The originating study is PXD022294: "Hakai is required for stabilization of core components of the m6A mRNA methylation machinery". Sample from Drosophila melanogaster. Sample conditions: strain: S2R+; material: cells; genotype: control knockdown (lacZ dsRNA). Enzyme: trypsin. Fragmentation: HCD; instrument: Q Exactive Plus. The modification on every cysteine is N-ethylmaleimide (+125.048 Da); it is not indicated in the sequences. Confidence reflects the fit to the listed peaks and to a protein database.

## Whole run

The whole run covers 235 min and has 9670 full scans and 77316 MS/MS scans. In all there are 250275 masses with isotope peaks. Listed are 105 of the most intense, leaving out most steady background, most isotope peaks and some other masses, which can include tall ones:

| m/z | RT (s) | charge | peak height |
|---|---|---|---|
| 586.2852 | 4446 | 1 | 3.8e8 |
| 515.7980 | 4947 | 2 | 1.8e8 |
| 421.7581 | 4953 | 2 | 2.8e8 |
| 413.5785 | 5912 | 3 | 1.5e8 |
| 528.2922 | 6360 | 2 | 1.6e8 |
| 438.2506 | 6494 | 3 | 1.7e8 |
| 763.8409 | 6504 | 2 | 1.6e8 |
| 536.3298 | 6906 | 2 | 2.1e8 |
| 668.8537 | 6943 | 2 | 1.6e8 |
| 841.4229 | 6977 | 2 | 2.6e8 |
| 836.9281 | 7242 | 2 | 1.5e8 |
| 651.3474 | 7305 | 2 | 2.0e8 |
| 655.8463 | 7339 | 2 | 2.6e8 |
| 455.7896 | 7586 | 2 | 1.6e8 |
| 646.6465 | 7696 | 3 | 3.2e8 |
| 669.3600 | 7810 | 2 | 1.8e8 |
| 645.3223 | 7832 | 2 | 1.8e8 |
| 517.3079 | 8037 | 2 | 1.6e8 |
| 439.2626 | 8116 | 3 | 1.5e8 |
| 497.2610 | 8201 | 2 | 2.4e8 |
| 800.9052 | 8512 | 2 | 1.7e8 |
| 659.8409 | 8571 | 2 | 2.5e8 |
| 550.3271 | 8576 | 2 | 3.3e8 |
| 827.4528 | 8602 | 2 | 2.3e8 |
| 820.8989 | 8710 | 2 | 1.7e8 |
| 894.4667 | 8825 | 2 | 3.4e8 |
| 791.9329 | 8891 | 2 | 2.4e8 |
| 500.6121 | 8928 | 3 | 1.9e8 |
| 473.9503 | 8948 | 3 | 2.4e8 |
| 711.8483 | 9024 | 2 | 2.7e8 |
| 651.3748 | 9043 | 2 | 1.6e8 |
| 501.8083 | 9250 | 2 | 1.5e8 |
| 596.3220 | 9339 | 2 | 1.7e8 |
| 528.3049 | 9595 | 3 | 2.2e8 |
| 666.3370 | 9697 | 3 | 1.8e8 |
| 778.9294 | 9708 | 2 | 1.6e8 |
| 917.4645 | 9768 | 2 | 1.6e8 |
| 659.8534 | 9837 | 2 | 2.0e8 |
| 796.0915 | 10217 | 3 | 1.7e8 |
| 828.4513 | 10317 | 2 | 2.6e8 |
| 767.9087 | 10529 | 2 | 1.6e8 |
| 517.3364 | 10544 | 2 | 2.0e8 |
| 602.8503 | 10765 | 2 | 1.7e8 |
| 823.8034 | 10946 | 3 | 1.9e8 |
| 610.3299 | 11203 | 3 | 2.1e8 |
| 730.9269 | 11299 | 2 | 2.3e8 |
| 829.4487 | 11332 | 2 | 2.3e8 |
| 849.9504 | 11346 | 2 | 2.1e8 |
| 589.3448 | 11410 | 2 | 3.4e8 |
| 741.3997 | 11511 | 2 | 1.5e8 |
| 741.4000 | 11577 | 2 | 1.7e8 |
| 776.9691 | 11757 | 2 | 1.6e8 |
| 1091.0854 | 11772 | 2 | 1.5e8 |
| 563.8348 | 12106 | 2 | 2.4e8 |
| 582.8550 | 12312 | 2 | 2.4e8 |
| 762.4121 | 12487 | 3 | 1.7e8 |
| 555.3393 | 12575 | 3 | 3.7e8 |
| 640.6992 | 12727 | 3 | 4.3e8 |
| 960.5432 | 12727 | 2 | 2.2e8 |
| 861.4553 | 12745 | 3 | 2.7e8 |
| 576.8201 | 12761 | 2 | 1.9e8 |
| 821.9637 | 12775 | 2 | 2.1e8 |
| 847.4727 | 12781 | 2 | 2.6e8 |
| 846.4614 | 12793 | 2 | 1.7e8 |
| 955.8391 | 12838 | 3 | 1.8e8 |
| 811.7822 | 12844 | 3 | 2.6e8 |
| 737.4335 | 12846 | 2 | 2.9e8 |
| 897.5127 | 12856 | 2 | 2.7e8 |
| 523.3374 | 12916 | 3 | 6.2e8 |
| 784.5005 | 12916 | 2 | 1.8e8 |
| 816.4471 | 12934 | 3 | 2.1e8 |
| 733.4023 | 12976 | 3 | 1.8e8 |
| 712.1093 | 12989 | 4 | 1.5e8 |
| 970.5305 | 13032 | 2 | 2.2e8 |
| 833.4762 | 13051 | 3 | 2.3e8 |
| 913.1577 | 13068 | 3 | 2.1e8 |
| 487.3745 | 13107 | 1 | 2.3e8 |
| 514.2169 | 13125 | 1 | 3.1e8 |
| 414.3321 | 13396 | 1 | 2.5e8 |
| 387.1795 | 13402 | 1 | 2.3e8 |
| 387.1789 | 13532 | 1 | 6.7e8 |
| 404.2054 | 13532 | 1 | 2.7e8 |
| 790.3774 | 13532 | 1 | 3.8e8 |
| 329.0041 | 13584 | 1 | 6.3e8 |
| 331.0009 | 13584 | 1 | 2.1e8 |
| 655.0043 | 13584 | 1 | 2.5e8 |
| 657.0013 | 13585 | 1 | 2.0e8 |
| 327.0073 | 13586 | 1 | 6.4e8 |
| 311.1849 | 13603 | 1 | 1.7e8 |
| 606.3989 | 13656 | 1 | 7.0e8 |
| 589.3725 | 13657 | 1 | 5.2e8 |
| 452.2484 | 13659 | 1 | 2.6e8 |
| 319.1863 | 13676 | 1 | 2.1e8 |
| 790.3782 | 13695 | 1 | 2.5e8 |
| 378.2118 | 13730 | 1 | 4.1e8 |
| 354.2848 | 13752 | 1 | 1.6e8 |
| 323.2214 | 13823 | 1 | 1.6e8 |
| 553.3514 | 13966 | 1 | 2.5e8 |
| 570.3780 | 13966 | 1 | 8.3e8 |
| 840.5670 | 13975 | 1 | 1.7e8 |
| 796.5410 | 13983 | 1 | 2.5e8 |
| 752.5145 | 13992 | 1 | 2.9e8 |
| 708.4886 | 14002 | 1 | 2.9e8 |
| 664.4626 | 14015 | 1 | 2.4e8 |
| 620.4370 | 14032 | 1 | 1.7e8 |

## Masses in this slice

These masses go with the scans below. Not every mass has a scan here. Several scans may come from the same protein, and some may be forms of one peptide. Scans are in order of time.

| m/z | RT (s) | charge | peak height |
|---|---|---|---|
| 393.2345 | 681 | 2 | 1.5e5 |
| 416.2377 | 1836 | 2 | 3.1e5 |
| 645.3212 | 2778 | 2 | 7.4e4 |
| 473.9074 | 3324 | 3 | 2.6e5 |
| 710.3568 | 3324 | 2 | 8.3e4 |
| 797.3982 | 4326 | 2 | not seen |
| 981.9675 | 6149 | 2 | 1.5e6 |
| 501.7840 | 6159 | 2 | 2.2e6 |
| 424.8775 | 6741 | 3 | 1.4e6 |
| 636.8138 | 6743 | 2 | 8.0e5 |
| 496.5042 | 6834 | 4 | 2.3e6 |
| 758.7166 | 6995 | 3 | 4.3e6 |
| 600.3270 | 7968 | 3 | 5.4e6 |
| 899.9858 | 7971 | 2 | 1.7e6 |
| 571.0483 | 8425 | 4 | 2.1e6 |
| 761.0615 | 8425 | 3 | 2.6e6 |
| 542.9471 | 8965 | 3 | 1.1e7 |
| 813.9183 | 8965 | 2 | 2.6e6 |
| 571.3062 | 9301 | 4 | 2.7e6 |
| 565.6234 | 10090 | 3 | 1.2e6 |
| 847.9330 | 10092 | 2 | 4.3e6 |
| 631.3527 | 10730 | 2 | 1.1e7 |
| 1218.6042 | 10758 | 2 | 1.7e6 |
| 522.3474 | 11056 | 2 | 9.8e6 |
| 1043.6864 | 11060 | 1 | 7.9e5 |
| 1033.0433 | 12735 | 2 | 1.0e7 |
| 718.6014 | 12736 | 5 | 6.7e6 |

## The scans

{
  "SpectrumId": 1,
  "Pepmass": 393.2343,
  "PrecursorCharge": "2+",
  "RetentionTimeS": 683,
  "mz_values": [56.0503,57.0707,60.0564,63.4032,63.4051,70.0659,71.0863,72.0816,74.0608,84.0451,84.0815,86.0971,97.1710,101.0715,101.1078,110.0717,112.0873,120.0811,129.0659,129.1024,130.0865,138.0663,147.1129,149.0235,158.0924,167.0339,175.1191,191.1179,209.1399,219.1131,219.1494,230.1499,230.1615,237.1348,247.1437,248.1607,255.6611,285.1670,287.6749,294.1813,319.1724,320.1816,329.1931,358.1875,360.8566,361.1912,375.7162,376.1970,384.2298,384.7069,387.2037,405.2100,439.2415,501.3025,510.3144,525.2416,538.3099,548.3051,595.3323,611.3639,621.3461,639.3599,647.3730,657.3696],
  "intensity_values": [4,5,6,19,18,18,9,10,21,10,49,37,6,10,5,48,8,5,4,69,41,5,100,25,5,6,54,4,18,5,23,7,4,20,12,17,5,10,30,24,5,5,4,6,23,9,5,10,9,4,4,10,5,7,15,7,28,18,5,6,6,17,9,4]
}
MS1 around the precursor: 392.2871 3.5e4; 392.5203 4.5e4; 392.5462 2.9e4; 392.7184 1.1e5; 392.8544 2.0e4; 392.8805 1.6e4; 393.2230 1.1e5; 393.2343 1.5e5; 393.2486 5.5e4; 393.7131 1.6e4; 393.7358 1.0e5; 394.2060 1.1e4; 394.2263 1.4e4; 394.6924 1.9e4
What each peak is: 147.1129 [y1 +K], 248.1607 [y2 +T], 501.3025 [y5 +PGV], 129.0659 [b2 +GA], 285.1670 [b3 +R], 439.2415 [b5 +PG], 538.3099 [b6 +V], 639.3599 [b7 +T], 320.1816 [b7(2+)], 129.1024 [y1-H2O], 130.0865 [y1-NH3], 230.1499 [y2-H2O], 621.3461 [b7-H2O], 101.0715 [a2], 510.3144 [a6], 611.3639 [a7], 384.2298 [precursor-H2O(2+)], 70.0659 [immonium P], 72.0816 [immonium V], 74.0608 [immonium T], 84.0815 [immonium K-NH3], 101.1078 [immonium K], 112.0873 [immonium R-NH3]
Ranked matches:
1. GARPGVTK (prob. 0.80)
Source protein: DNA-directed RNA polymerase II subunit RPB2 (Polr2B, P08266), if the peptide is right

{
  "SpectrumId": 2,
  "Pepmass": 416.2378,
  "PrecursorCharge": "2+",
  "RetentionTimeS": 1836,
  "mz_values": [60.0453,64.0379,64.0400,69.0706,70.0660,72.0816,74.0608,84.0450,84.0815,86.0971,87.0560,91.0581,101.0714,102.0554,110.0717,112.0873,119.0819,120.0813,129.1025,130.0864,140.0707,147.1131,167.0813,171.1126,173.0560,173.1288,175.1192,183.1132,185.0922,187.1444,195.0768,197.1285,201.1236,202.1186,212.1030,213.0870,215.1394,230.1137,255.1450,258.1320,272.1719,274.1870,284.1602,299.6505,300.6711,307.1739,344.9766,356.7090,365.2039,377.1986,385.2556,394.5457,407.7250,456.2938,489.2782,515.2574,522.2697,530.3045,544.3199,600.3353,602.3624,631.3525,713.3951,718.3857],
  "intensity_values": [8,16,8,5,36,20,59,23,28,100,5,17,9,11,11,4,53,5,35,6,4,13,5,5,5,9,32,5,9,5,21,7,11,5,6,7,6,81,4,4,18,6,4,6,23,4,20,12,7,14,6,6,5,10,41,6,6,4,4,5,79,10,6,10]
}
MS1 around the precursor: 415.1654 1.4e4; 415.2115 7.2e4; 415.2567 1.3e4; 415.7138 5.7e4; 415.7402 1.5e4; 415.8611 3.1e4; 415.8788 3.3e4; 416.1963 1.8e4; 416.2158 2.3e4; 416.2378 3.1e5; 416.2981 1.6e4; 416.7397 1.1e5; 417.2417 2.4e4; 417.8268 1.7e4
What each peak is: 175.1192 [y1 +R], 274.1870 [y2 +V], 489.2782 [y4 +SQ], 602.3624 [y5 +I], 230.1137 [b2 +TQ], 713.3951 [y6-NH3], 356.7090 [y6-H2O(2+)], 212.1030 [b2-H2O], 213.0870 [b2-NH3], 74.0608 [a1], 202.1186 [a2], 407.7250 [precursor-NH3(2+)], 173.1288 [internal IS-CO], 183.1132 [internal IS-H2O], 201.1236 [internal IS], 60.0453 [immonium S], 72.0816 [immonium V], 84.0450 [immonium Q-NH3], 86.0971 [immonium L/I], 101.0714 [immonium Q], 112.0873 [immonium R-NH3]
Ranked matches:
1. TQISQVR (prob. 0.90)
Source protein: DNA-directed RNA polymerase II subunit RPB2 (Polr2B, P08266)

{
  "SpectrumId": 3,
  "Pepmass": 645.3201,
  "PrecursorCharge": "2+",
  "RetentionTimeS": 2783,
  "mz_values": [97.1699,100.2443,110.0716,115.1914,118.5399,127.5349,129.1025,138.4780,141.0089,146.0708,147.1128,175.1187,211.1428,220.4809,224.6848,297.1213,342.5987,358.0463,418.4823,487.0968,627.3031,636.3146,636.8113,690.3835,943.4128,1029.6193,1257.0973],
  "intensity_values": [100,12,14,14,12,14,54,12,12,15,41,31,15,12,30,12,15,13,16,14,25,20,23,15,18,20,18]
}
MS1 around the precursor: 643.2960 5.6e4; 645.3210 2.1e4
What each peak is: none made
Ranked matches: no confident match

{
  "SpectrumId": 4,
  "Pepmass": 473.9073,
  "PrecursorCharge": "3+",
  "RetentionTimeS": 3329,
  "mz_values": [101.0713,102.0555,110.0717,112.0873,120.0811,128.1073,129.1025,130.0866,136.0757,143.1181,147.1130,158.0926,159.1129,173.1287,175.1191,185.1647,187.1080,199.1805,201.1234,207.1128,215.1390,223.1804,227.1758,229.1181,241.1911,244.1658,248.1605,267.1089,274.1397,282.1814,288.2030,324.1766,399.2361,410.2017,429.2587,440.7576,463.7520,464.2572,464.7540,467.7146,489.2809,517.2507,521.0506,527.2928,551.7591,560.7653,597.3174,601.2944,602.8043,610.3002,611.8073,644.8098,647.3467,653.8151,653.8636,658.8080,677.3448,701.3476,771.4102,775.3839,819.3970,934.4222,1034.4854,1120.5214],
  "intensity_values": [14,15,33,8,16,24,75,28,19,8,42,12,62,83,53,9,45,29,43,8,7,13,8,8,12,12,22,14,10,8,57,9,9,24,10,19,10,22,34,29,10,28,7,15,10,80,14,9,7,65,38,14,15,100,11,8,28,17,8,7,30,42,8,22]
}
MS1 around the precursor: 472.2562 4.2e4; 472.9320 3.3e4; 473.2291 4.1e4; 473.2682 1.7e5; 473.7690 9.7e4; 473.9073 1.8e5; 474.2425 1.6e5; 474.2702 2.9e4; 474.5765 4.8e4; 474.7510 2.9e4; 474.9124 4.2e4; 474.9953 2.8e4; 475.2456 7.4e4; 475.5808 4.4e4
What each peak is: 147.1130 [y1 +K], 248.1605 [y2 +T], 647.3467 [y5 +NRE], 324.1766 [y5(2+)], 819.3970 [y7 +GD], 410.2017 [y7(2+)], 934.4222 [y8 +D], 467.7146 [y8(2+)], 517.2507 [y9(2+) +V], 1120.5214 [y10 +S], 560.7653 [y10(2+)], 610.3002 [y11(2+) +V], 653.8151 [y12(2+) +S], 201.1234 [b2 +IS], 129.1025 [y1-H2O], 130.0866 [y1-NH3], 551.7591 [y10-H2O(2+)], 601.2944 [y11-H2O(2+)], 644.8098 [y12-H2O(2+)], 282.1814 [b3-H2O], 173.1287 [a2], 159.1129 [internal SV-CO], 187.1080 [internal SV], 274.1397 [internal SVS], 102.0555 [immonium E], 112.0873 [immonium R-NH3]
Ranked matches:
1. ISVSVDGDNRETK (prob. 0.99)
Source protein: CD109 antigen (Tep2, Q9NFV7)

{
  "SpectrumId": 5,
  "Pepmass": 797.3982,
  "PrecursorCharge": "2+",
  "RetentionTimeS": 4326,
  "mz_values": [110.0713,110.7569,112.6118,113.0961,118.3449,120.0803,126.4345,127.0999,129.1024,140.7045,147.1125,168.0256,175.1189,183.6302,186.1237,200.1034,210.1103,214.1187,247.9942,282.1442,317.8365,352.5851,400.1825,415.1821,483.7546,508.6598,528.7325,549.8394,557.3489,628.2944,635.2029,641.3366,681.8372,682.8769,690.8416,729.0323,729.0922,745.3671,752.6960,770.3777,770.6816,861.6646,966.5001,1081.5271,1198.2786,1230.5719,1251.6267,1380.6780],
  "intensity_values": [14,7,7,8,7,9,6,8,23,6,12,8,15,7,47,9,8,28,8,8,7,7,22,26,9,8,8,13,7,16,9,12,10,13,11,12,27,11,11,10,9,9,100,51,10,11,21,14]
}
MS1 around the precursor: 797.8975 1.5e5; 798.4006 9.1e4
What each peak is: 147.1125 [y1 +K], 641.3366 [y5], 770.3777 [y6 +E], 966.5001 [y8 +PV], 483.7546 [y8(2+)], 1081.5271 [y9 +D], 1251.6267 [y11 +GL], 1380.6780 [y12 +E], 690.8416 [y12(2+)], 214.1187 [b2 +NV], 400.1825 [b4 +EG], 628.2944 [b6 +LD], 129.1024 [y1-H2O], 681.8372 [y12-H2O(2+)], 186.1237 [a2], 415.1821 [internal EGLD], 110.0713 [immonium H]
Ranked matches:
1. NVEGLDPVETQHQK (prob. 0.99)
Source protein: DNA-directed RNA polymerase II subunit RPB2 (Polr2B, P08266)

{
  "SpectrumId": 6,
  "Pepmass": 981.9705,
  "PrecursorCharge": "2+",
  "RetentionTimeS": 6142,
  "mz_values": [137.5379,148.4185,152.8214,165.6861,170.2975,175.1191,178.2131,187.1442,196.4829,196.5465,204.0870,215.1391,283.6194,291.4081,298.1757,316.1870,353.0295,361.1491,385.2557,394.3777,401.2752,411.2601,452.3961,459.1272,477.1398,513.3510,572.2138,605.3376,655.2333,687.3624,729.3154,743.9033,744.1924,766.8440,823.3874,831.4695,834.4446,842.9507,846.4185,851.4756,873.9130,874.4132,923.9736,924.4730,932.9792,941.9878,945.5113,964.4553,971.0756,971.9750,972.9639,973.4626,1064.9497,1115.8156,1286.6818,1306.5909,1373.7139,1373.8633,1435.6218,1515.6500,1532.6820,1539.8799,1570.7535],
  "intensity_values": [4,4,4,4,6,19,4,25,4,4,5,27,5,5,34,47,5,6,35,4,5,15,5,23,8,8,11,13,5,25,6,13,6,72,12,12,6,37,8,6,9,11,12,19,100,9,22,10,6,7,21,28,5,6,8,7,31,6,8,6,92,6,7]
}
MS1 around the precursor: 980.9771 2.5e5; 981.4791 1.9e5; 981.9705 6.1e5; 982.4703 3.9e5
What each peak is: 175.1191 [y1 +R], 605.3376 [y5], 1306.5909 [y11], 1435.6218 [y12 +E], 1532.6820 [y13 +P], 766.8440 [y13(2+)], 823.3874 [y14(2+) +L], 873.9130 [y15(2+) +T], 215.1391 [b2 +TI], 316.1870 [b3 +T], 1515.6500 [y13-NH3], 298.1757 [b3-H2O], 411.2601 [b4-H2O], 187.1442 [a2], 971.9750 [precursor-H2O(2+)], 874.4132 [y15(2+) 13C]
Ranked matches:
1. TITLPENDDELDSNTKR selected as M+2 (prob. 0.90)
Source protein: DNA-directed RNA polymerase II subunit RPB2 (Polr2B, P08266)

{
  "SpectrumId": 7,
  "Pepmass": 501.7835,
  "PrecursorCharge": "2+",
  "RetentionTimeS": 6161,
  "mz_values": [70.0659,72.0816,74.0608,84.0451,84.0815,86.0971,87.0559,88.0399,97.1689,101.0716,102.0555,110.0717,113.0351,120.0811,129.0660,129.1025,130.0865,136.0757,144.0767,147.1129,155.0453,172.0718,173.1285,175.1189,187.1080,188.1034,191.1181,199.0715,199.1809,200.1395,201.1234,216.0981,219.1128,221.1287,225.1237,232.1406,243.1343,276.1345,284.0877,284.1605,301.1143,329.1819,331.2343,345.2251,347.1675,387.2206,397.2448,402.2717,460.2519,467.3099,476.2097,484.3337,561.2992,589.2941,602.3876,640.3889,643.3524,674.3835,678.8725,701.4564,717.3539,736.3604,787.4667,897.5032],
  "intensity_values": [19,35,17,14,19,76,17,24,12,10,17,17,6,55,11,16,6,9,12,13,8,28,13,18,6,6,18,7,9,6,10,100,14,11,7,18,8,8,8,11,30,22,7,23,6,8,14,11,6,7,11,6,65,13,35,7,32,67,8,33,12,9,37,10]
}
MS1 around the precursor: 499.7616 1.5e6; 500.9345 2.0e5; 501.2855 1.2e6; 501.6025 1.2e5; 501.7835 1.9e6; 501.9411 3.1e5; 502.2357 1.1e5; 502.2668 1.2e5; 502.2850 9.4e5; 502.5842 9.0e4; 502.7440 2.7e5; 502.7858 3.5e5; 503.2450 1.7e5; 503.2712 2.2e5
What each peak is: 175.1189 [y1 +R], 345.2251 [y3 +GL], 460.2519 [y4 +D], 561.2992 [y5 +T], 674.3835 [y6 +I], 787.4667 [y7 +I], 216.0981 [b2 +TN], 329.1819 [b3 +I], 199.0715 [b2-NH3], 74.0608 [a1], 188.1034 [a2], 86.0971 [immonium L/I], 87.0559 [immonium N], 88.0399 [immonium D]
Ranked matches:
1. TNIITDGLR (prob. 0.99)
Source protein: DNA-directed RNA polymerase II subunit RPB2 (Polr2B, P08266)

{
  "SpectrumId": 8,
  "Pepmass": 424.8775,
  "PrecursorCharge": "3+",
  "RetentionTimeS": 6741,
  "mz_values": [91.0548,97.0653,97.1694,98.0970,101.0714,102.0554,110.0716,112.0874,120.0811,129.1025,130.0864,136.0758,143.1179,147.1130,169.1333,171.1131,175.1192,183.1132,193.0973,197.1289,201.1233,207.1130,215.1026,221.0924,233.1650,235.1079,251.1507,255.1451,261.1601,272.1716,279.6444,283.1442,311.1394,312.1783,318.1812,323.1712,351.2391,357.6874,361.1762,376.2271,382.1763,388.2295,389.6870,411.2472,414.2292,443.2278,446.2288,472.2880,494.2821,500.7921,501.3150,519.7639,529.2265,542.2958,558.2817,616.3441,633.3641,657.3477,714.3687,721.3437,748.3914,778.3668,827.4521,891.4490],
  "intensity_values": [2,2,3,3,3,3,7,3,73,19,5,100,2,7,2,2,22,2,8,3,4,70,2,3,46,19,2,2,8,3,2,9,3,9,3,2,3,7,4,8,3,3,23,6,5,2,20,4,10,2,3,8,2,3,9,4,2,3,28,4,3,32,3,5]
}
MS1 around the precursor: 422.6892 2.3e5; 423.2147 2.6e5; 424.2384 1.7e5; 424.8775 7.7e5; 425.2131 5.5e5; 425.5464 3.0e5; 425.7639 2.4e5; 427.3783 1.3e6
What each peak is: 175.1192 [y1 +R], 312.1783 [y2 +H], 411.2472 [y3 +V], 558.2817 [y4 +M[+15.9949]], 279.6444 [y4(2+)], 721.3437 [y5 +Y], 361.1762 [y5(2+)], 778.3668 [y6 +G], 389.6870 [y6(2+)], 891.4490 [y7 +L], 446.2288 [y7(2+)], 519.7639 [y8(2+) +F], 235.1079 [b2 +AY], 382.1763 [b3 +F], 494.2821 [y4-CH4SO], 657.3477 [y5-CH4SO], 714.3687 [y6-CH4SO], 357.6874 [y6-CH4SO(2+)], 827.4521 [y7-CH4SO], 414.2292 [y7-CH4SO(2+)], 207.1130 [a2], 143.1179 [internal LG-CO], 171.1131 [internal LG], 193.0973 [internal GY-CO], 221.0924 [internal GY], 233.1650 [internal FL-CO], 261.1601 [internal FL], 283.1442 [internal YF-CO], 311.1394 [internal YF], 318.1812 [internal FLG], 110.0716 [immonium H], 112.0874 [immonium R-NH3], 120.0811 [immonium F], 136.0758 [immonium Y]
Ranked matches:
1. AYFLGYM[+15.9949]VHR (prob. 0.99)
Source protein: DNA-directed RNA polymerase II subunit RPB2 (Polr2B, P08266)

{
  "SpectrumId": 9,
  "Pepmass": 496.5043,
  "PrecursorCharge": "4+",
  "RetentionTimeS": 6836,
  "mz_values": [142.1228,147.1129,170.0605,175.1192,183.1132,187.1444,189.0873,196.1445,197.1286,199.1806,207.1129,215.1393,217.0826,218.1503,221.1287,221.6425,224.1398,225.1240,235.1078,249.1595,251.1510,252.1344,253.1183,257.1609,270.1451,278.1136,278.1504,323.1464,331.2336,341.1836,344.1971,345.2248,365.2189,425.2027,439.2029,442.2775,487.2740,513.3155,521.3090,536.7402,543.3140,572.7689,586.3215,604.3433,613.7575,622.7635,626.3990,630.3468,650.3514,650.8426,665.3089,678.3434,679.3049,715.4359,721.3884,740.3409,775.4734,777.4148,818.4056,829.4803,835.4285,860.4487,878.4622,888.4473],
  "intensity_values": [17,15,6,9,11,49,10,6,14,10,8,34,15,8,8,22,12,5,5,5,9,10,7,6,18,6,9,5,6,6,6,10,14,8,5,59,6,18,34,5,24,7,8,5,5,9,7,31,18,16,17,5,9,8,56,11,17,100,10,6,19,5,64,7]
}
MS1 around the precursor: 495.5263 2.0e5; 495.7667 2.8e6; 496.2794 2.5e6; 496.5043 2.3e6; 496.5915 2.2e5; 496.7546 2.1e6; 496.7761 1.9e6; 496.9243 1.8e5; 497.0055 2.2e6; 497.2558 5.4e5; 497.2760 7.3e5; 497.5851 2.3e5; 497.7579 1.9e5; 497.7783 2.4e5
What each peak is: 175.1192 [y1 +R], 345.2248 [y3 +GI], 442.2775 [y4 +P], 221.6425 [y4(2+)], 513.3155 [y5 +A], 257.1609 [y5(2+)], 626.3990 [y6 +I], 323.1464 [b3 +NAH], 536.7402 [b9(2+)], 622.7635 [b11(2+) +DG], 679.3049 [b12(2+) +I], 613.7575 [b11-H2O(2+)]
Ranked matches:
1. NAHYDKLDDDGIIAPGIR (prob. 0.90)
Source protein: DNA-directed RNA polymerase II subunit RPB2 (Polr2B, P08266)
Apparently also in the isolation window: ITFSPDLAK (2+), giving 147.1129 [y1], 215.1393 [b2], 218.1503 [y2], 331.2336 [y3], 543.3140 [y5], 630.3468 [y6], 777.4148 [y7], 878.4622 [y8]

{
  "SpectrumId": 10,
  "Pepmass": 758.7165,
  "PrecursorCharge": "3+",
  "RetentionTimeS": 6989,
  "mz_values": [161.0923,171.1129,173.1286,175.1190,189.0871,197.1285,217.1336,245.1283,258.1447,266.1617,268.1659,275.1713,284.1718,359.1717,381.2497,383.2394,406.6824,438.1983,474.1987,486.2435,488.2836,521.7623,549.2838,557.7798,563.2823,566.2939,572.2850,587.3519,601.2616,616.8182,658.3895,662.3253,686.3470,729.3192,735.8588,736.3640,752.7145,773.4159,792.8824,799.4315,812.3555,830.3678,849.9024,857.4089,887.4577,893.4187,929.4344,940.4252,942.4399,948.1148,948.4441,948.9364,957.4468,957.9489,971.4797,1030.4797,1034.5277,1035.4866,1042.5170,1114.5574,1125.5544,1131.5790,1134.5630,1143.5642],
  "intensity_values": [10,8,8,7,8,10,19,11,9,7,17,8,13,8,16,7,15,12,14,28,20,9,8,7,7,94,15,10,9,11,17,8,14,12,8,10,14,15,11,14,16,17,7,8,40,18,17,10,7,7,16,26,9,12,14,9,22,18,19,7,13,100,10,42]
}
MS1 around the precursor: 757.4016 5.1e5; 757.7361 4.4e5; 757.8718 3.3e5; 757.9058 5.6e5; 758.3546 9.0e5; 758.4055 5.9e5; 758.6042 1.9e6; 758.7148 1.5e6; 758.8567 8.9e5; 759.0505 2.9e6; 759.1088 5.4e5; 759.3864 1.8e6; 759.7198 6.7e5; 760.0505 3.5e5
What each peak is: 275.1713 [y2 +QK], 488.2836 [y4 +NV], 587.3519 [y5 +V], 658.3895 [y6 +A], 773.4159 [y7 +D], 887.4577 [y8 +N], 1034.5277 [y9 +F], 1131.5790 [y10 +P], 566.2939 [y10(2+)], 616.8182 [y11(2+) +T], 171.1129 [b2 +LG], 258.1447 [b3 +S], 686.3470 [b7], 799.4315 [b8 +I], 971.4797 [b10 +GD], 486.2435 [b10(2+)], 1042.5170 [b11 +A], 521.7623 [b11(2+)], 1143.5642 [b12 +T], 572.2850 [b12(2+)], 1114.5574 [y10-NH3], 557.7798 [y10-NH3(2+)], 1125.5544 [b12-H2O], 563.2823 [b12-H2O(2+)], 942.4399 [b19-NH3(2+)], 752.7145 [precursor-H2O(3+)], 217.1336 [internal PF-CO], 245.1283 [internal PF], 359.1717 [internal PFN], 474.1987 [internal PFND]
Ranked matches:
1. LGSNKGEIGDATPFNDAVNVQK (prob. 0.99)
Source protein: DNA-directed RNA polymerase II subunit RPB2 (Polr2B, P08266)

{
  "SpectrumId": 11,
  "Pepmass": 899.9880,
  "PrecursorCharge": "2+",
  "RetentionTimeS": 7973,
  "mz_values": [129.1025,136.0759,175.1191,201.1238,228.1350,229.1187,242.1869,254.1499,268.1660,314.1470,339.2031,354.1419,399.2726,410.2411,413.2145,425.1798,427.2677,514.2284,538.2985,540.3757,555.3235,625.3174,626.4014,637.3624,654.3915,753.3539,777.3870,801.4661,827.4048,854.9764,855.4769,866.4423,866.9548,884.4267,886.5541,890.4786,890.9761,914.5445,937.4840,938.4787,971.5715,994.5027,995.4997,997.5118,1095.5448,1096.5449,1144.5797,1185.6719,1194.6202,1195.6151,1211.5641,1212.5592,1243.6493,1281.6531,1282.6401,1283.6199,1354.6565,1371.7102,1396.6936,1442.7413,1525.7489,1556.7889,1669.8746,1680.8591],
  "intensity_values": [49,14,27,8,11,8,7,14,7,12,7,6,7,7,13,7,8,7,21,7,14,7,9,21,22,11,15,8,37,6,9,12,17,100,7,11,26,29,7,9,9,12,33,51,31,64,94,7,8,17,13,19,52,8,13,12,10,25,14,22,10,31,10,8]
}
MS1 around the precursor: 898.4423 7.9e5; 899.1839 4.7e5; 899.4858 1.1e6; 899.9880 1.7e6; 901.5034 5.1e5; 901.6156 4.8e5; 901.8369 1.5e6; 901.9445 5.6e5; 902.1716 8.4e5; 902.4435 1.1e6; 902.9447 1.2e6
What each peak is: 175.1191 [y1 +R], 827.4048 [y6], 884.4267 [y7 +G], 997.5118 [y8 +L], 1144.5797 [y9 +F], 1243.6493 [y10 +V], 1371.7102 [y11 +Q], 1442.7413 [y12 +A], 1556.7889 [y13 +N], 1669.8746 [y14 +I], 242.1869 [b2 +KI], 427.2677 [b4 +NA], 555.3235 [b5 +Q], 654.3915 [b6 +V], 801.4661 [b7 +F], 914.5445 [b8 +L], 971.5715 [b9 +G], 339.2031 [b3-NH3], 410.2411 [b4-NH3], 538.2985 [b5-NH3], 637.3624 [b6-NH3], 399.2726 [a4], 626.4014 [a6], 886.5541 [a8], 890.4786 [precursor-H2O(2+)], 890.9761 [precursor-NH3(2+)], 228.1350 [internal IN], 268.1660 [internal LGP], 314.1470 [internal NAQ], 413.2145 [internal NAQV], 136.0759 [immonium Y]
Ranked matches:
1. KINAQVFLGPTYYQR selected as M+1 (prob. 0.99)
Source protein: DNA-directed RNA polymerase II subunit RPB2 (Polr2B, P08266)

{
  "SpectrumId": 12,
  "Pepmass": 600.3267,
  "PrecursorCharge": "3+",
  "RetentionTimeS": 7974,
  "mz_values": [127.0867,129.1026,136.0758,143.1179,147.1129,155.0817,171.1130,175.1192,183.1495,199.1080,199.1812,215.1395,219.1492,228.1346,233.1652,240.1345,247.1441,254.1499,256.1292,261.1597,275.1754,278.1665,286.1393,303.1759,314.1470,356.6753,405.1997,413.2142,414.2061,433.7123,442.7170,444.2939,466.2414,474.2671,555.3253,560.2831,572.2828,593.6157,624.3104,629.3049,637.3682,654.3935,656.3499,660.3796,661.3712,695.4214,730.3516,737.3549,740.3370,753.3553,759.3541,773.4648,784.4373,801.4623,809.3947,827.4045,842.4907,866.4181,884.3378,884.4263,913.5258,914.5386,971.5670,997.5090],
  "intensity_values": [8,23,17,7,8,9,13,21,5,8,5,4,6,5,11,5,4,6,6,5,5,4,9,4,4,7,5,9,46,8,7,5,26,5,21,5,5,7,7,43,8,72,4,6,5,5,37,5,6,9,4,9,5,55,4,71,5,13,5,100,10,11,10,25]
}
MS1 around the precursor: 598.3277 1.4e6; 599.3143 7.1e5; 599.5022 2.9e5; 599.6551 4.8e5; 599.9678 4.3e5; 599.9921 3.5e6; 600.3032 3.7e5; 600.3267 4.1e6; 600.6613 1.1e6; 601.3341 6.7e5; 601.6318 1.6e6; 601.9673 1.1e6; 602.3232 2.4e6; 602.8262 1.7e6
What each peak is: 175.1192 [y1 +R], 303.1759 [y2 +Q], 466.2414 [y3 +Y], 629.3049 [y4 +Y], 730.3516 [y5 +T], 827.4045 [y6 +P], 414.2061 [y6(2+)], 884.4263 [y7 +G], 442.7170 [y7(2+)], 997.5090 [y8 +L], 555.3253 [b5], 278.1665 [b5(2+)], 654.3935 [b6 +V], 801.4623 [b7 +F], 914.5386 [b8 +L], 971.5670 [b9 +G], 356.6753 [y5-H2O(2+)], 809.3947 [y6-H2O], 405.1997 [y6-H2O(2+)], 866.4181 [y7-H2O], 433.7123 [y7-H2O(2+)], 637.3682 [b6-NH3], 784.4373 [b7-NH3], 773.4648 [a7], 127.0867 [internal GP-CO], 143.1179 [internal LG-CO], 155.0817 [internal GP], 171.1130 [internal LG], 199.1080 [internal PT], 219.1492 [internal VF-CO], 228.1346 [internal IN], 233.1652 [internal FL-CO], 247.1441 [internal VF], 256.1292 [internal GPT], 261.1597 [internal FL], 314.1470 [internal NAQ], 413.2142 [internal NAQV], 136.0758 [immonium Y]
Ranked matches:
1. KINAQVFLGPTYYQR selected as M+1 (prob. 0.99)
Source protein: DNA-directed RNA polymerase II subunit RPB2 (Polr2B, P08266)

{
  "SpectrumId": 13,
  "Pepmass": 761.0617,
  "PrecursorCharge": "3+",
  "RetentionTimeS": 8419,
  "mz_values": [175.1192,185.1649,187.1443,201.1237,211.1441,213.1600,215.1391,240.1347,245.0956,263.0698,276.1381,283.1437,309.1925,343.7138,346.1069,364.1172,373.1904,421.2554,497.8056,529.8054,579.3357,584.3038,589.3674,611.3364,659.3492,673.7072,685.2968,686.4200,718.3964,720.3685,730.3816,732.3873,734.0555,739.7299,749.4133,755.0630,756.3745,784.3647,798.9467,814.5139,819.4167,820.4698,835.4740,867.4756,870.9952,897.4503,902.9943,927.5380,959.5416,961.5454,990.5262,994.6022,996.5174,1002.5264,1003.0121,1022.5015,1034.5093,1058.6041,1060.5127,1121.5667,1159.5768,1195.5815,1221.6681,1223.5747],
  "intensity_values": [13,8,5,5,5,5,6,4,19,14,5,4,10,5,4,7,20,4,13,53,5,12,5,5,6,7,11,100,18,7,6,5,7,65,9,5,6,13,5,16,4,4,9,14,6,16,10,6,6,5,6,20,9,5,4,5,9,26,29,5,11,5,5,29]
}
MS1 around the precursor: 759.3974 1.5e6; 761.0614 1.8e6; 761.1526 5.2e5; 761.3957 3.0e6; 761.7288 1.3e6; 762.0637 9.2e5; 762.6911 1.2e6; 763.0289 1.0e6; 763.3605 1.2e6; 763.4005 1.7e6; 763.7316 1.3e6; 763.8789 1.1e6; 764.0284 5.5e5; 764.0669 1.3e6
What each peak is: 175.1192 [y1 +R], 589.3674 [y5], 686.4200 [y6 +P], 343.7138 [y6(2+)], 814.5139 [y7 +K], 961.5454 [y8 +M[+15.9949]], 1058.6041 [y9 +P], 529.8054 [y9(2+)], 1221.6681 [y10 +Y], 611.3364 [y10(2+)], 749.4133 [y12(2+) +LY], 798.9467 [y13(2+) +V], 867.4756 [y14(2+) +H], 902.9943 [y15(2+) +A], 959.5416 [y16(2+) +L], 673.7072 [y17(3+) +T], 263.0698 [b2 +M[+15.9949]D], 364.1172 [b3 +T], 685.2968 [b6 +LAH], 784.3647 [b7 +V], 897.4503 [b8 +L], 1060.5127 [b9 +Y], 1223.5747 [b10 +Y], 994.6022 [y9-CH4SO], 497.8056 [y9-CH4SO(2+)], 579.3357 [y10-CH4SO(2+)], 835.4740 [y14-CH4SO(2+)], 870.9952 [y15-CH4SO(2+)], 927.5380 [y16-CH4SO(2+)], 346.1069 [b3-H2O], 720.3685 [b7-CH4SO], 996.5174 [b9-CH4SO], 1159.5768 [b10-CH4SO], 756.3745 [a7], 1195.5815 [a10], 739.7299 [precursor-CH4SO(3+)], 755.0630 [precursor-H2O(3+)], 185.1649 [internal VL-CO], 187.1443 [internal TL-CO], 201.1237 [internal VT], 211.1441 [internal PL], 213.1600 [internal VL], 215.1391 [internal TL], 245.0956 [internal PM[+15.9949]], 276.1381 [internal M[+15.9949]K], 373.1904 [internal PM[+15.9949]K], 421.2554 [internal LAHV]
Ranked matches:
1. M[+15.9949]DTLAHVLYYPM[+15.9949]KPLVTTR (prob. 0.99)
Source protein: DNA-directed RNA polymerase II subunit RPB2 (Polr2B, P08266)

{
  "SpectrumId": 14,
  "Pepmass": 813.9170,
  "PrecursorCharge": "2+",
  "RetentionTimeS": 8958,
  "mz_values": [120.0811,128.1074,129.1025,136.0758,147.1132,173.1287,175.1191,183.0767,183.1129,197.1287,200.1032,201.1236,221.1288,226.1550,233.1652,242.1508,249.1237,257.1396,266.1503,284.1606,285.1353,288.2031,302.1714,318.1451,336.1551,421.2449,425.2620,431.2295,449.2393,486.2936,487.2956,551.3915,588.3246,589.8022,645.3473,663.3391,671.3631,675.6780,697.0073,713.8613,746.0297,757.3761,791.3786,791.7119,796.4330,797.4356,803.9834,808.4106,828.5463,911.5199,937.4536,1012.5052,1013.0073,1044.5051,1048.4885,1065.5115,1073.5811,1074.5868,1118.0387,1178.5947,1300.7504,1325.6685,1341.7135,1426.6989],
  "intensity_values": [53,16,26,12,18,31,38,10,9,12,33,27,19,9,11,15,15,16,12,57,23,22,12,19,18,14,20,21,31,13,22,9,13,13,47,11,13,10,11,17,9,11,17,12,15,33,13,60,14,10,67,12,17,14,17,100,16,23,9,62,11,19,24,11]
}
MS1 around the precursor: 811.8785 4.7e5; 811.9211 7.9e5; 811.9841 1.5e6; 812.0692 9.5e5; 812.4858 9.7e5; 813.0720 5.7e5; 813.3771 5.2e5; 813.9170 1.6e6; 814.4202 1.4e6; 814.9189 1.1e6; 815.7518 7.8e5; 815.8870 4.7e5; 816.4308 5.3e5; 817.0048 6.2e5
What each peak is: 175.1191 [y1 +R], 288.2031 [y2 +L], 425.2620 [y3 +H], 588.3246 [y4 +Y], 645.3473 [y5 +G], 808.4106 [y6 +Y], 937.4536 [y7 +E], 1065.5115 [y8 +Q], 1178.5947 [y9 +L], 589.8022 [y9(2+)], 1325.6685 [y10 +F], 663.3391 [y10(2+)], 713.8613 [y11(2+) +T], 757.3761 [y12(2+) +S], 201.1236 [b2 +IS], 302.1714 [b3 +T], 449.2393 [b4 +F], 791.3786 [y6-NH3], 1048.4885 [y8-NH3], 183.1129 [b2-H2O], 284.1606 [b3-H2O], 431.2295 [b4-H2O], 173.1287 [a2], 421.2449 [a4], 221.1288 [internal TF-CO], 242.1508 [internal LQ], 249.1237 [internal TF], 318.1451 [internal STF-H2O], 336.1551 [internal STF], 120.0811 [immonium F], 136.0758 [immonium Y]
Ranked matches:
1. ISTFLQEYGYHLR (prob. 0.99)
Source protein: DNA-directed RNA polymerase II subunit RPB2 (Polr2B, P08266)

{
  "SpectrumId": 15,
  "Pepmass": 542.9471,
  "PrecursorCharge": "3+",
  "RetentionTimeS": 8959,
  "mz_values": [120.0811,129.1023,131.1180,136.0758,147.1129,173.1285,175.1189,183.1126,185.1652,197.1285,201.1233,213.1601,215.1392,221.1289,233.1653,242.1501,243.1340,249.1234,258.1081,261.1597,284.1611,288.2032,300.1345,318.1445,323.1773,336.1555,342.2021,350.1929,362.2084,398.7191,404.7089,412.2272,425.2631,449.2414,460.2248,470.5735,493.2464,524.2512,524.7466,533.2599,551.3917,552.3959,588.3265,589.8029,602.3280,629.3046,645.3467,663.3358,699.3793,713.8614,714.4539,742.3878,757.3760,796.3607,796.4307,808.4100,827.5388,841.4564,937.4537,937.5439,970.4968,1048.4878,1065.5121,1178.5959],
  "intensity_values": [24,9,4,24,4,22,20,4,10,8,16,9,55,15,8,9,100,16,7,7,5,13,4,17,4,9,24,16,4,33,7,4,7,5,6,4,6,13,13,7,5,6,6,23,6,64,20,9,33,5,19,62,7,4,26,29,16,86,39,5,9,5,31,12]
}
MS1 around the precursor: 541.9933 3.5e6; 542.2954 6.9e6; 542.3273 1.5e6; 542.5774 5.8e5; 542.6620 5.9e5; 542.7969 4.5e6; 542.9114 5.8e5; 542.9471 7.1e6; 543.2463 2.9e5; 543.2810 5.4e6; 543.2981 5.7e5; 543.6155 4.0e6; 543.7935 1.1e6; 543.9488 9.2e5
The same neutral mass as scan 14, at another charge and at about the same time. The peaks in common include scan 14's y6, y7, y8, y9, y9(2+), y10(2+), y11(2+) and y12(2+).
What each peak is: 175.1189 [y1 +R], 288.2032 [y2 +L], 425.2631 [y3 +H], 588.3265 [y4 +Y], 645.3467 [y5 +G], 323.1773 [y5(2+)], 808.4100 [y6 +Y], 404.7089 [y6(2+)], 937.4537 [y7 +E], 1065.5121 [y8 +Q], 533.2599 [y8(2+)], 1178.5959 [y9 +L], 589.8029 [y9(2+)], 663.3358 [y10(2+) +F], 713.8614 [y11(2+) +T], 757.3760 [y12(2+) +S], 201.1233 [b2 +IS], 449.2414 [b4 +TF], 460.2248 [y7-H2O(2+)], 1048.4878 [y8-NH3], 524.2512 [y8-H2O(2+)], 524.7466 [y8-NH3(2+)], 183.1126 [b2-H2O], 284.1611 [b3-H2O], 173.1285 [a2], 318.1445 [internal STF-H2O], 336.1555 [internal STF], 362.2084 [internal TFL], 120.0811 [immonium F], 136.0758 [immonium Y]
Ranked matches:
1. ISTFLQEYGYHLR (prob. 0.99)
Source protein: DNA-directed RNA polymerase II subunit RPB2 (Polr2B, P08266)
Apparently also in the isolation window: KPVLIYLPPNAELR (3+), giving 551.3917 [b5], 602.3280 [y5], 699.3793 [y6], 714.4539 [b6], 796.4307 [y7], 827.5388 [b7]

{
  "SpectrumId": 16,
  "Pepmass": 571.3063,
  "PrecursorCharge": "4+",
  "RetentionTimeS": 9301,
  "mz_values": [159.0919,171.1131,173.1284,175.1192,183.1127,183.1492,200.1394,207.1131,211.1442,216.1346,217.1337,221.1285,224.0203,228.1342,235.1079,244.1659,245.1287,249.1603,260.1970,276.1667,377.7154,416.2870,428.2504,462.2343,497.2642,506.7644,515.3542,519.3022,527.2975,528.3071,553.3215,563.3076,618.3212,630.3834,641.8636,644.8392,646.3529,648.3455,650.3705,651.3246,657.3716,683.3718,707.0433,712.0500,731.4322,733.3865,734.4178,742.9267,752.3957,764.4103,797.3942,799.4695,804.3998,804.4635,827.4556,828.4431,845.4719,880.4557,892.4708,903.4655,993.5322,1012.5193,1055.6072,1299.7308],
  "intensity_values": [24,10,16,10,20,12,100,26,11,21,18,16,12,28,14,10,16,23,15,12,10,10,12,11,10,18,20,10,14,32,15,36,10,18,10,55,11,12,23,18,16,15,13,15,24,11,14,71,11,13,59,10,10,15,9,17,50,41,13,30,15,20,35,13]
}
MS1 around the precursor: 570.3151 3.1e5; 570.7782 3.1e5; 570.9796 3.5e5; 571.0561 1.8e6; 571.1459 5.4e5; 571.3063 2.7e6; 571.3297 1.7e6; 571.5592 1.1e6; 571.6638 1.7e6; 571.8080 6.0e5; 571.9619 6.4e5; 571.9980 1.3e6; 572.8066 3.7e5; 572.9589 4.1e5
What each peak is: 462.2343 [y3 +WEK], 797.3942 [y6 +PTH], 1012.5193 [y8 +SK], 506.7644 [y8(2+)], 563.3076 [y9(2+) +L], 644.8392 [y10(2+) +Y], 903.4655 [y14(2+)], 712.0500 [y17(3+) +SLK], 235.1079 [b2 +FS], 752.3957 [b6], 880.4557 [b7 +Q], 993.5322 [b8 +I], 207.1131 [a2], 159.0919 [immonium W]
Ranked matches:
1. FSLKFEQIYLSKPTHWEK selected as M+1 (prob. 0.99)
Source protein: DNA-directed RNA polymerase II subunit RPB2 (Polr2B, P08266)

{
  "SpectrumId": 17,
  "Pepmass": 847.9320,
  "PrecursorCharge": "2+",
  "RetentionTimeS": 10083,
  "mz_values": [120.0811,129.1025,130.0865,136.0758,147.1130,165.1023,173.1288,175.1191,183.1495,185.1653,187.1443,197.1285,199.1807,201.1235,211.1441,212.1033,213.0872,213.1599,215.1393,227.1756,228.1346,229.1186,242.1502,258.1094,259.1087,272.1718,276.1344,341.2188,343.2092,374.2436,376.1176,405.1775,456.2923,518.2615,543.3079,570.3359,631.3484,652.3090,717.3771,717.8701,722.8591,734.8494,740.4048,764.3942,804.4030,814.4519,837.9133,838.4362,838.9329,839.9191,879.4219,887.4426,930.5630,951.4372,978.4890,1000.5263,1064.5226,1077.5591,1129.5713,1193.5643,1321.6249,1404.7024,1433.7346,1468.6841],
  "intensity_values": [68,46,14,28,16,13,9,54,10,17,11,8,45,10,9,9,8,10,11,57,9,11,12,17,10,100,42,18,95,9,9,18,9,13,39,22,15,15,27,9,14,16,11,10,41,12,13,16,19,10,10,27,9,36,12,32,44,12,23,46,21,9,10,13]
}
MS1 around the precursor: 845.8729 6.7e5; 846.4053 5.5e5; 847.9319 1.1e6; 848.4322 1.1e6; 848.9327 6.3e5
What each peak is: 175.1191 [y1 +R], 272.1718 [y2 +P], 343.2092 [y3 +A], 456.2923 [y4 +I], 570.3359 [y5 +N], 717.3771 [y6 +M[+15.9949]], 804.4030 [y7 +S], 951.4372 [y8 +M[+15.9949]], 1064.5226 [y9 +L], 1193.5643 [y10 +E], 1321.6249 [y11 +Q], 1468.6841 [y12 +F], 734.8494 [y12(2+)], 227.1756 [b2 +LL], 374.2436 [b3 +F], 631.3484 [b5 +QE], 978.4890 [b8 +LM[+15.9949]S], 740.4048 [y7-CH4SO], 887.4426 [y8-CH4SO], 1000.5263 [y9-CH4SO], 1129.5713 [y10-CH4SO], 652.3090 [y11-H2O(2+)], 1404.7024 [y12-CH4SO], 199.1807 [a2], 838.9329 [precursor-H2O(2+)], 228.1346 [internal NI], 258.1094 [internal QE], 276.1344 [internal FQ], 405.1775 [internal FQE], 518.2615 [internal LFQE], 120.0811 [immonium F]
Ranked matches:
1. LLFQELM[+15.9949]SM[+15.9949]NIAPR (prob. 0.99)
Source protein: DNA-directed RNA polymerase II subunit RPB2 (Polr2B, P08266)

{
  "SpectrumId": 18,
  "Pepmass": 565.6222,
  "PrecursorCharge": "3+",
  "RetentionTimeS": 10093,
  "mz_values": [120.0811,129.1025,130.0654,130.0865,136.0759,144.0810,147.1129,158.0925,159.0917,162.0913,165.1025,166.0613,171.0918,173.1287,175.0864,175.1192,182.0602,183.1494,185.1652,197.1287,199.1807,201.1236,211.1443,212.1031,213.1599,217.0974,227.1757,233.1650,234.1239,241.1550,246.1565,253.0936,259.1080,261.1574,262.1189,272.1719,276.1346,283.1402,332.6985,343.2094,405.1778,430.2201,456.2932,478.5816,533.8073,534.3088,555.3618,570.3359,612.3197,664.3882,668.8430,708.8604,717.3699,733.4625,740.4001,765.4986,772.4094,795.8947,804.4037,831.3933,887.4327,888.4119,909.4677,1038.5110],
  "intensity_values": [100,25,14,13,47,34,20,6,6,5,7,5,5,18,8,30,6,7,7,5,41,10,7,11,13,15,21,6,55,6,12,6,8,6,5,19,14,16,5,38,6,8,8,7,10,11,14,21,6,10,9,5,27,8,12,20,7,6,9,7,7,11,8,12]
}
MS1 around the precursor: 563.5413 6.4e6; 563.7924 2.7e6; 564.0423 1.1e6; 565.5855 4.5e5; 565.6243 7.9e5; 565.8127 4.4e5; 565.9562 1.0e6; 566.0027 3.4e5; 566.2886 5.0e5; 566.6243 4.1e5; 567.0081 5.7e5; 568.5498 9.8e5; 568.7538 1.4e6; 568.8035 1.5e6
The same neutral mass as scan 17, at another charge and at about the same time. Shared peaks include scan 17's b2, y1, y2, y3, y4, y5, y6 and y7.
What each peak is: 175.1192 [y1 +R], 272.1719 [y2 +P], 343.2094 [y3 +A], 456.2932 [y4 +I], 570.3359 [y5 +N], 717.3699 [y6 +M[+15.9949]], 804.4037 [y7 +S], 227.1757 [b2 +LL], 158.0925 [y1-NH3], 740.4001 [y7-CH4SO], 199.1807 [a2], 405.1778 [internal FQE], 120.0811 [immonium F]
Ranked matches:
1. LLFQELM[+15.9949]SM[+15.9949]NIAPR (prob. 0.99)
Source protein: DNA-directed RNA polymerase II subunit RPB2 (Polr2B, P08266)

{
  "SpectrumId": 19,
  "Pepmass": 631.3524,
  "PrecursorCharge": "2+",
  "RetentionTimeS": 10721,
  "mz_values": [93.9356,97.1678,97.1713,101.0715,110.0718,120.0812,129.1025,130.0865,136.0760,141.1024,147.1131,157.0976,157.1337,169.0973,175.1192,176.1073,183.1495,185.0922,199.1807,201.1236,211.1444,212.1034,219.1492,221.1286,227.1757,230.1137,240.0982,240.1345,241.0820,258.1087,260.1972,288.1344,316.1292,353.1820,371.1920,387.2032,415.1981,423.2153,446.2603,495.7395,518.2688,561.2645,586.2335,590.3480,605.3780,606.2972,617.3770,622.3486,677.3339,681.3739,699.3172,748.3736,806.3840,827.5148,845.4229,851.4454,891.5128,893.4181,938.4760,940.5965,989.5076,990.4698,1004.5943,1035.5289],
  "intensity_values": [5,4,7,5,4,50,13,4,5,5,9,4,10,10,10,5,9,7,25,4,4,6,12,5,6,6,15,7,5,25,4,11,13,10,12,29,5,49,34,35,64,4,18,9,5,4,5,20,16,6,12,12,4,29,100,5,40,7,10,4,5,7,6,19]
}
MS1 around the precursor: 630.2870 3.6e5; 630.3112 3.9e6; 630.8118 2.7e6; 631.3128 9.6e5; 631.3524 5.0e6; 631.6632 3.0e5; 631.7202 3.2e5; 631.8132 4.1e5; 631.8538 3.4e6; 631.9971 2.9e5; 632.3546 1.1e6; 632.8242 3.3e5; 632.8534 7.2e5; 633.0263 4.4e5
What each peak is: 175.1192 [y1 +R], 681.3739 [y5], 891.5128 [y7 +PI], 446.2603 [y7(2+)], 1004.5943 [y8 +I], 258.1087 [b2 +QE], 371.1920 [b3 +I], 617.3770 [y5-CH4SO], 827.5148 [y7-CH4SO], 940.5965 [y8-CH4SO], 240.0982 [b2-H2O], 241.0820 [b2-NH3], 353.1820 [b3-H2O], 101.0715 [a1], 230.1137 [a2], 622.3486 [precursor-H2O(2+)], 120.0812 [immonium F]
Ranked matches:
1. QEIPIM[+15.9949]IVFR (prob. 0.90)
Source protein: DNA-directed RNA polymerase II subunit RPB2 (Polr2B, P08266)

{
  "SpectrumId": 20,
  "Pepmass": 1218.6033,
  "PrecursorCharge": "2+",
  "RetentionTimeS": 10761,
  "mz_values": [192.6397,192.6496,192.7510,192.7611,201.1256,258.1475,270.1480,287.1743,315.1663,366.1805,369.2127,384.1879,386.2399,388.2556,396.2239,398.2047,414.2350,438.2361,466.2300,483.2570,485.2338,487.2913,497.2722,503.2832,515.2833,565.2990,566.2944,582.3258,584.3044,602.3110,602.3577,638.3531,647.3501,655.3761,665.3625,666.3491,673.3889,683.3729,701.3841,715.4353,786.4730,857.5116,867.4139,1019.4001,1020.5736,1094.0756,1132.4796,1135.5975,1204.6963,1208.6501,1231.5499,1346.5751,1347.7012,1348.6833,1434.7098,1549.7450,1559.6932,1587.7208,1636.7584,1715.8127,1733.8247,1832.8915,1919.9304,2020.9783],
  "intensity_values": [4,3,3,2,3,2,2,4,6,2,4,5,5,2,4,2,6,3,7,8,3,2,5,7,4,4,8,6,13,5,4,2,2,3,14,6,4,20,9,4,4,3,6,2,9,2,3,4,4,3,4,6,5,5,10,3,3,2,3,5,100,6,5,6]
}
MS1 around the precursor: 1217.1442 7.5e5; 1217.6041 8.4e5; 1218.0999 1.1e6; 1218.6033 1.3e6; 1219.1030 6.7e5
What each peak is: none made
Ranked matches: no peptide assigned

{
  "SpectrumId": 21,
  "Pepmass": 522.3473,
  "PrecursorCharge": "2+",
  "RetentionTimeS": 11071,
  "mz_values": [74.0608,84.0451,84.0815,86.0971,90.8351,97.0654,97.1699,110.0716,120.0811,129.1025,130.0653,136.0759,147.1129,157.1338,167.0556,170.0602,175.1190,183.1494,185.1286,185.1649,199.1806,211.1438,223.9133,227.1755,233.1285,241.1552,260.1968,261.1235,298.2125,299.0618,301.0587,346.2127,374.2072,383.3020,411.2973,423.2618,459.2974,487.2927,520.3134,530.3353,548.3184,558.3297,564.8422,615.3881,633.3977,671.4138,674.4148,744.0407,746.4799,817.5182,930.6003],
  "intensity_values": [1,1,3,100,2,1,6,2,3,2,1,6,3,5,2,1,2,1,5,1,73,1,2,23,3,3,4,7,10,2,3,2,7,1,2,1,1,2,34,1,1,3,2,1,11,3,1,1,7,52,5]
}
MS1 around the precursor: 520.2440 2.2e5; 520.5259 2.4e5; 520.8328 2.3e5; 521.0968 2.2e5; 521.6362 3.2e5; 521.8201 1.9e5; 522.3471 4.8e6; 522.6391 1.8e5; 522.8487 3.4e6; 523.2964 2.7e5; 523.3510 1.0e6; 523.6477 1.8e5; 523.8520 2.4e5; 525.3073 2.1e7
What each peak is: 147.1129 [y1 +K], 260.1968 [y2 +I], 423.2618 [y3 +Y], 520.3134 [y4 +P], 633.3977 [y5 +L], 746.4799 [y6 +I], 817.5182 [y7 +A], 930.6003 [y8 +I], 227.1755 [b2 +II], 298.2125 [b3 +A], 411.2973 [b4 +I], 129.1025 [y1-H2O], 199.1806 [a2], 383.3020 [a4], 157.1338 [internal IA-CO], 183.1494 [internal LP-CO], 185.1286 [internal IA], 211.1438 [internal LP], 233.1285 [internal PY-CO], 261.1235 [internal PY], 374.2072 [internal LPY], 487.2927 [internal ILPY], 84.0815 [immonium K-NH3], 86.0971 [immonium L/I], 136.0759 [immonium Y]
Ranked matches:
1. IIAILPYIK (prob. 0.99)
Source protein: DNA-directed RNA polymerase II subunit RPB2 (Polr2B, P08266)

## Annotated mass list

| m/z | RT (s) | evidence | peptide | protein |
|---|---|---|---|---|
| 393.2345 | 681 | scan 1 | GARPGVTK (uncertain) | Polr2B, if the peptide is right |
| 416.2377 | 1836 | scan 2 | TQISQVR | Polr2B |
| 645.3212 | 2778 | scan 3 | unknown | - |
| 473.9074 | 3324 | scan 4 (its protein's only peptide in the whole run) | ISVSVDGDNRETK | Tep2 (rests on one peptide) |
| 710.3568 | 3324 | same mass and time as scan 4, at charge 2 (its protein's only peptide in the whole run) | ISVSVDGDNRETK | Tep2 (rests on one peptide) |
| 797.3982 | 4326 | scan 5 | NVEGLDPVETQHQK | Polr2B |
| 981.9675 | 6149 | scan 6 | TITLPENDDELDSNTKR selected as M+2 | Polr2B |
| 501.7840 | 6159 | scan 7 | TNIITDGLR | Polr2B |
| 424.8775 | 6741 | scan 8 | AYFLGYM[+15.9949]VHR | Polr2B |
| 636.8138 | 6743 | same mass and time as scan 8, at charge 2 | AYFLGYM[+15.9949]VHR | Polr2B |
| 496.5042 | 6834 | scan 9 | NAHYDKLDDDGIIAPGIR | Polr2B |
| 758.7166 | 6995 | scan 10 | LGSNKGEIGDATPFNDAVNVQK | Polr2B |
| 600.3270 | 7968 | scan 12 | KINAQVFLGPTYYQR selected as M+1 | Polr2B |
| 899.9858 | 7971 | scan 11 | KINAQVFLGPTYYQR selected as M+1 | Polr2B |
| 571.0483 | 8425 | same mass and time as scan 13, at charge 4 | M[+15.9949]DTLAHVLYYPM[+15.9949]KPLVTTR | Polr2B |
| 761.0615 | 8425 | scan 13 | M[+15.9949]DTLAHVLYYPM[+15.9949]KPLVTTR | Polr2B |
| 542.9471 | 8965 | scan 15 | ISTFLQEYGYHLR | Polr2B |
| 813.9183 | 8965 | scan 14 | ISTFLQEYGYHLR | Polr2B |
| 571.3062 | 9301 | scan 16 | FSLKFEQIYLSKPTHWEK selected as M+1 | Polr2B |
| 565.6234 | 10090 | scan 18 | LLFQELM[+15.9949]SM[+15.9949]NIAPR | Polr2B |
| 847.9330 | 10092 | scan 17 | LLFQELM[+15.9949]SM[+15.9949]NIAPR | Polr2B |
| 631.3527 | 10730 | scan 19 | QEIPIM[+15.9949]IVFR | Polr2B |
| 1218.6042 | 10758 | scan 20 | unknown | - |
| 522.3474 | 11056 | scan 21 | IIAILPYIK | Polr2B |
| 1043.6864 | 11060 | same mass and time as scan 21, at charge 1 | IIAILPYIK | Polr2B |
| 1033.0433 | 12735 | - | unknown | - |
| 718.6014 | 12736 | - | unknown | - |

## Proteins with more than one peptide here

- Scans 2, 5, 6, 7, 8, 9, 10, 11, 12, 13, 14, 15, 16, 17, 18, 19 and 21: 14 peptides of DNA-directed RNA polymerase II subunit RPB2 (Polr2B, P08266). These scans cover residues 85-102, 134-147, 257-275, 363-372, 438-446, 746-764, 844-861, 872-888, 991-1025, 1038-1052, 1146-1152 and 1159-1172 of its 1176 residues. Scan 1 may belong here too.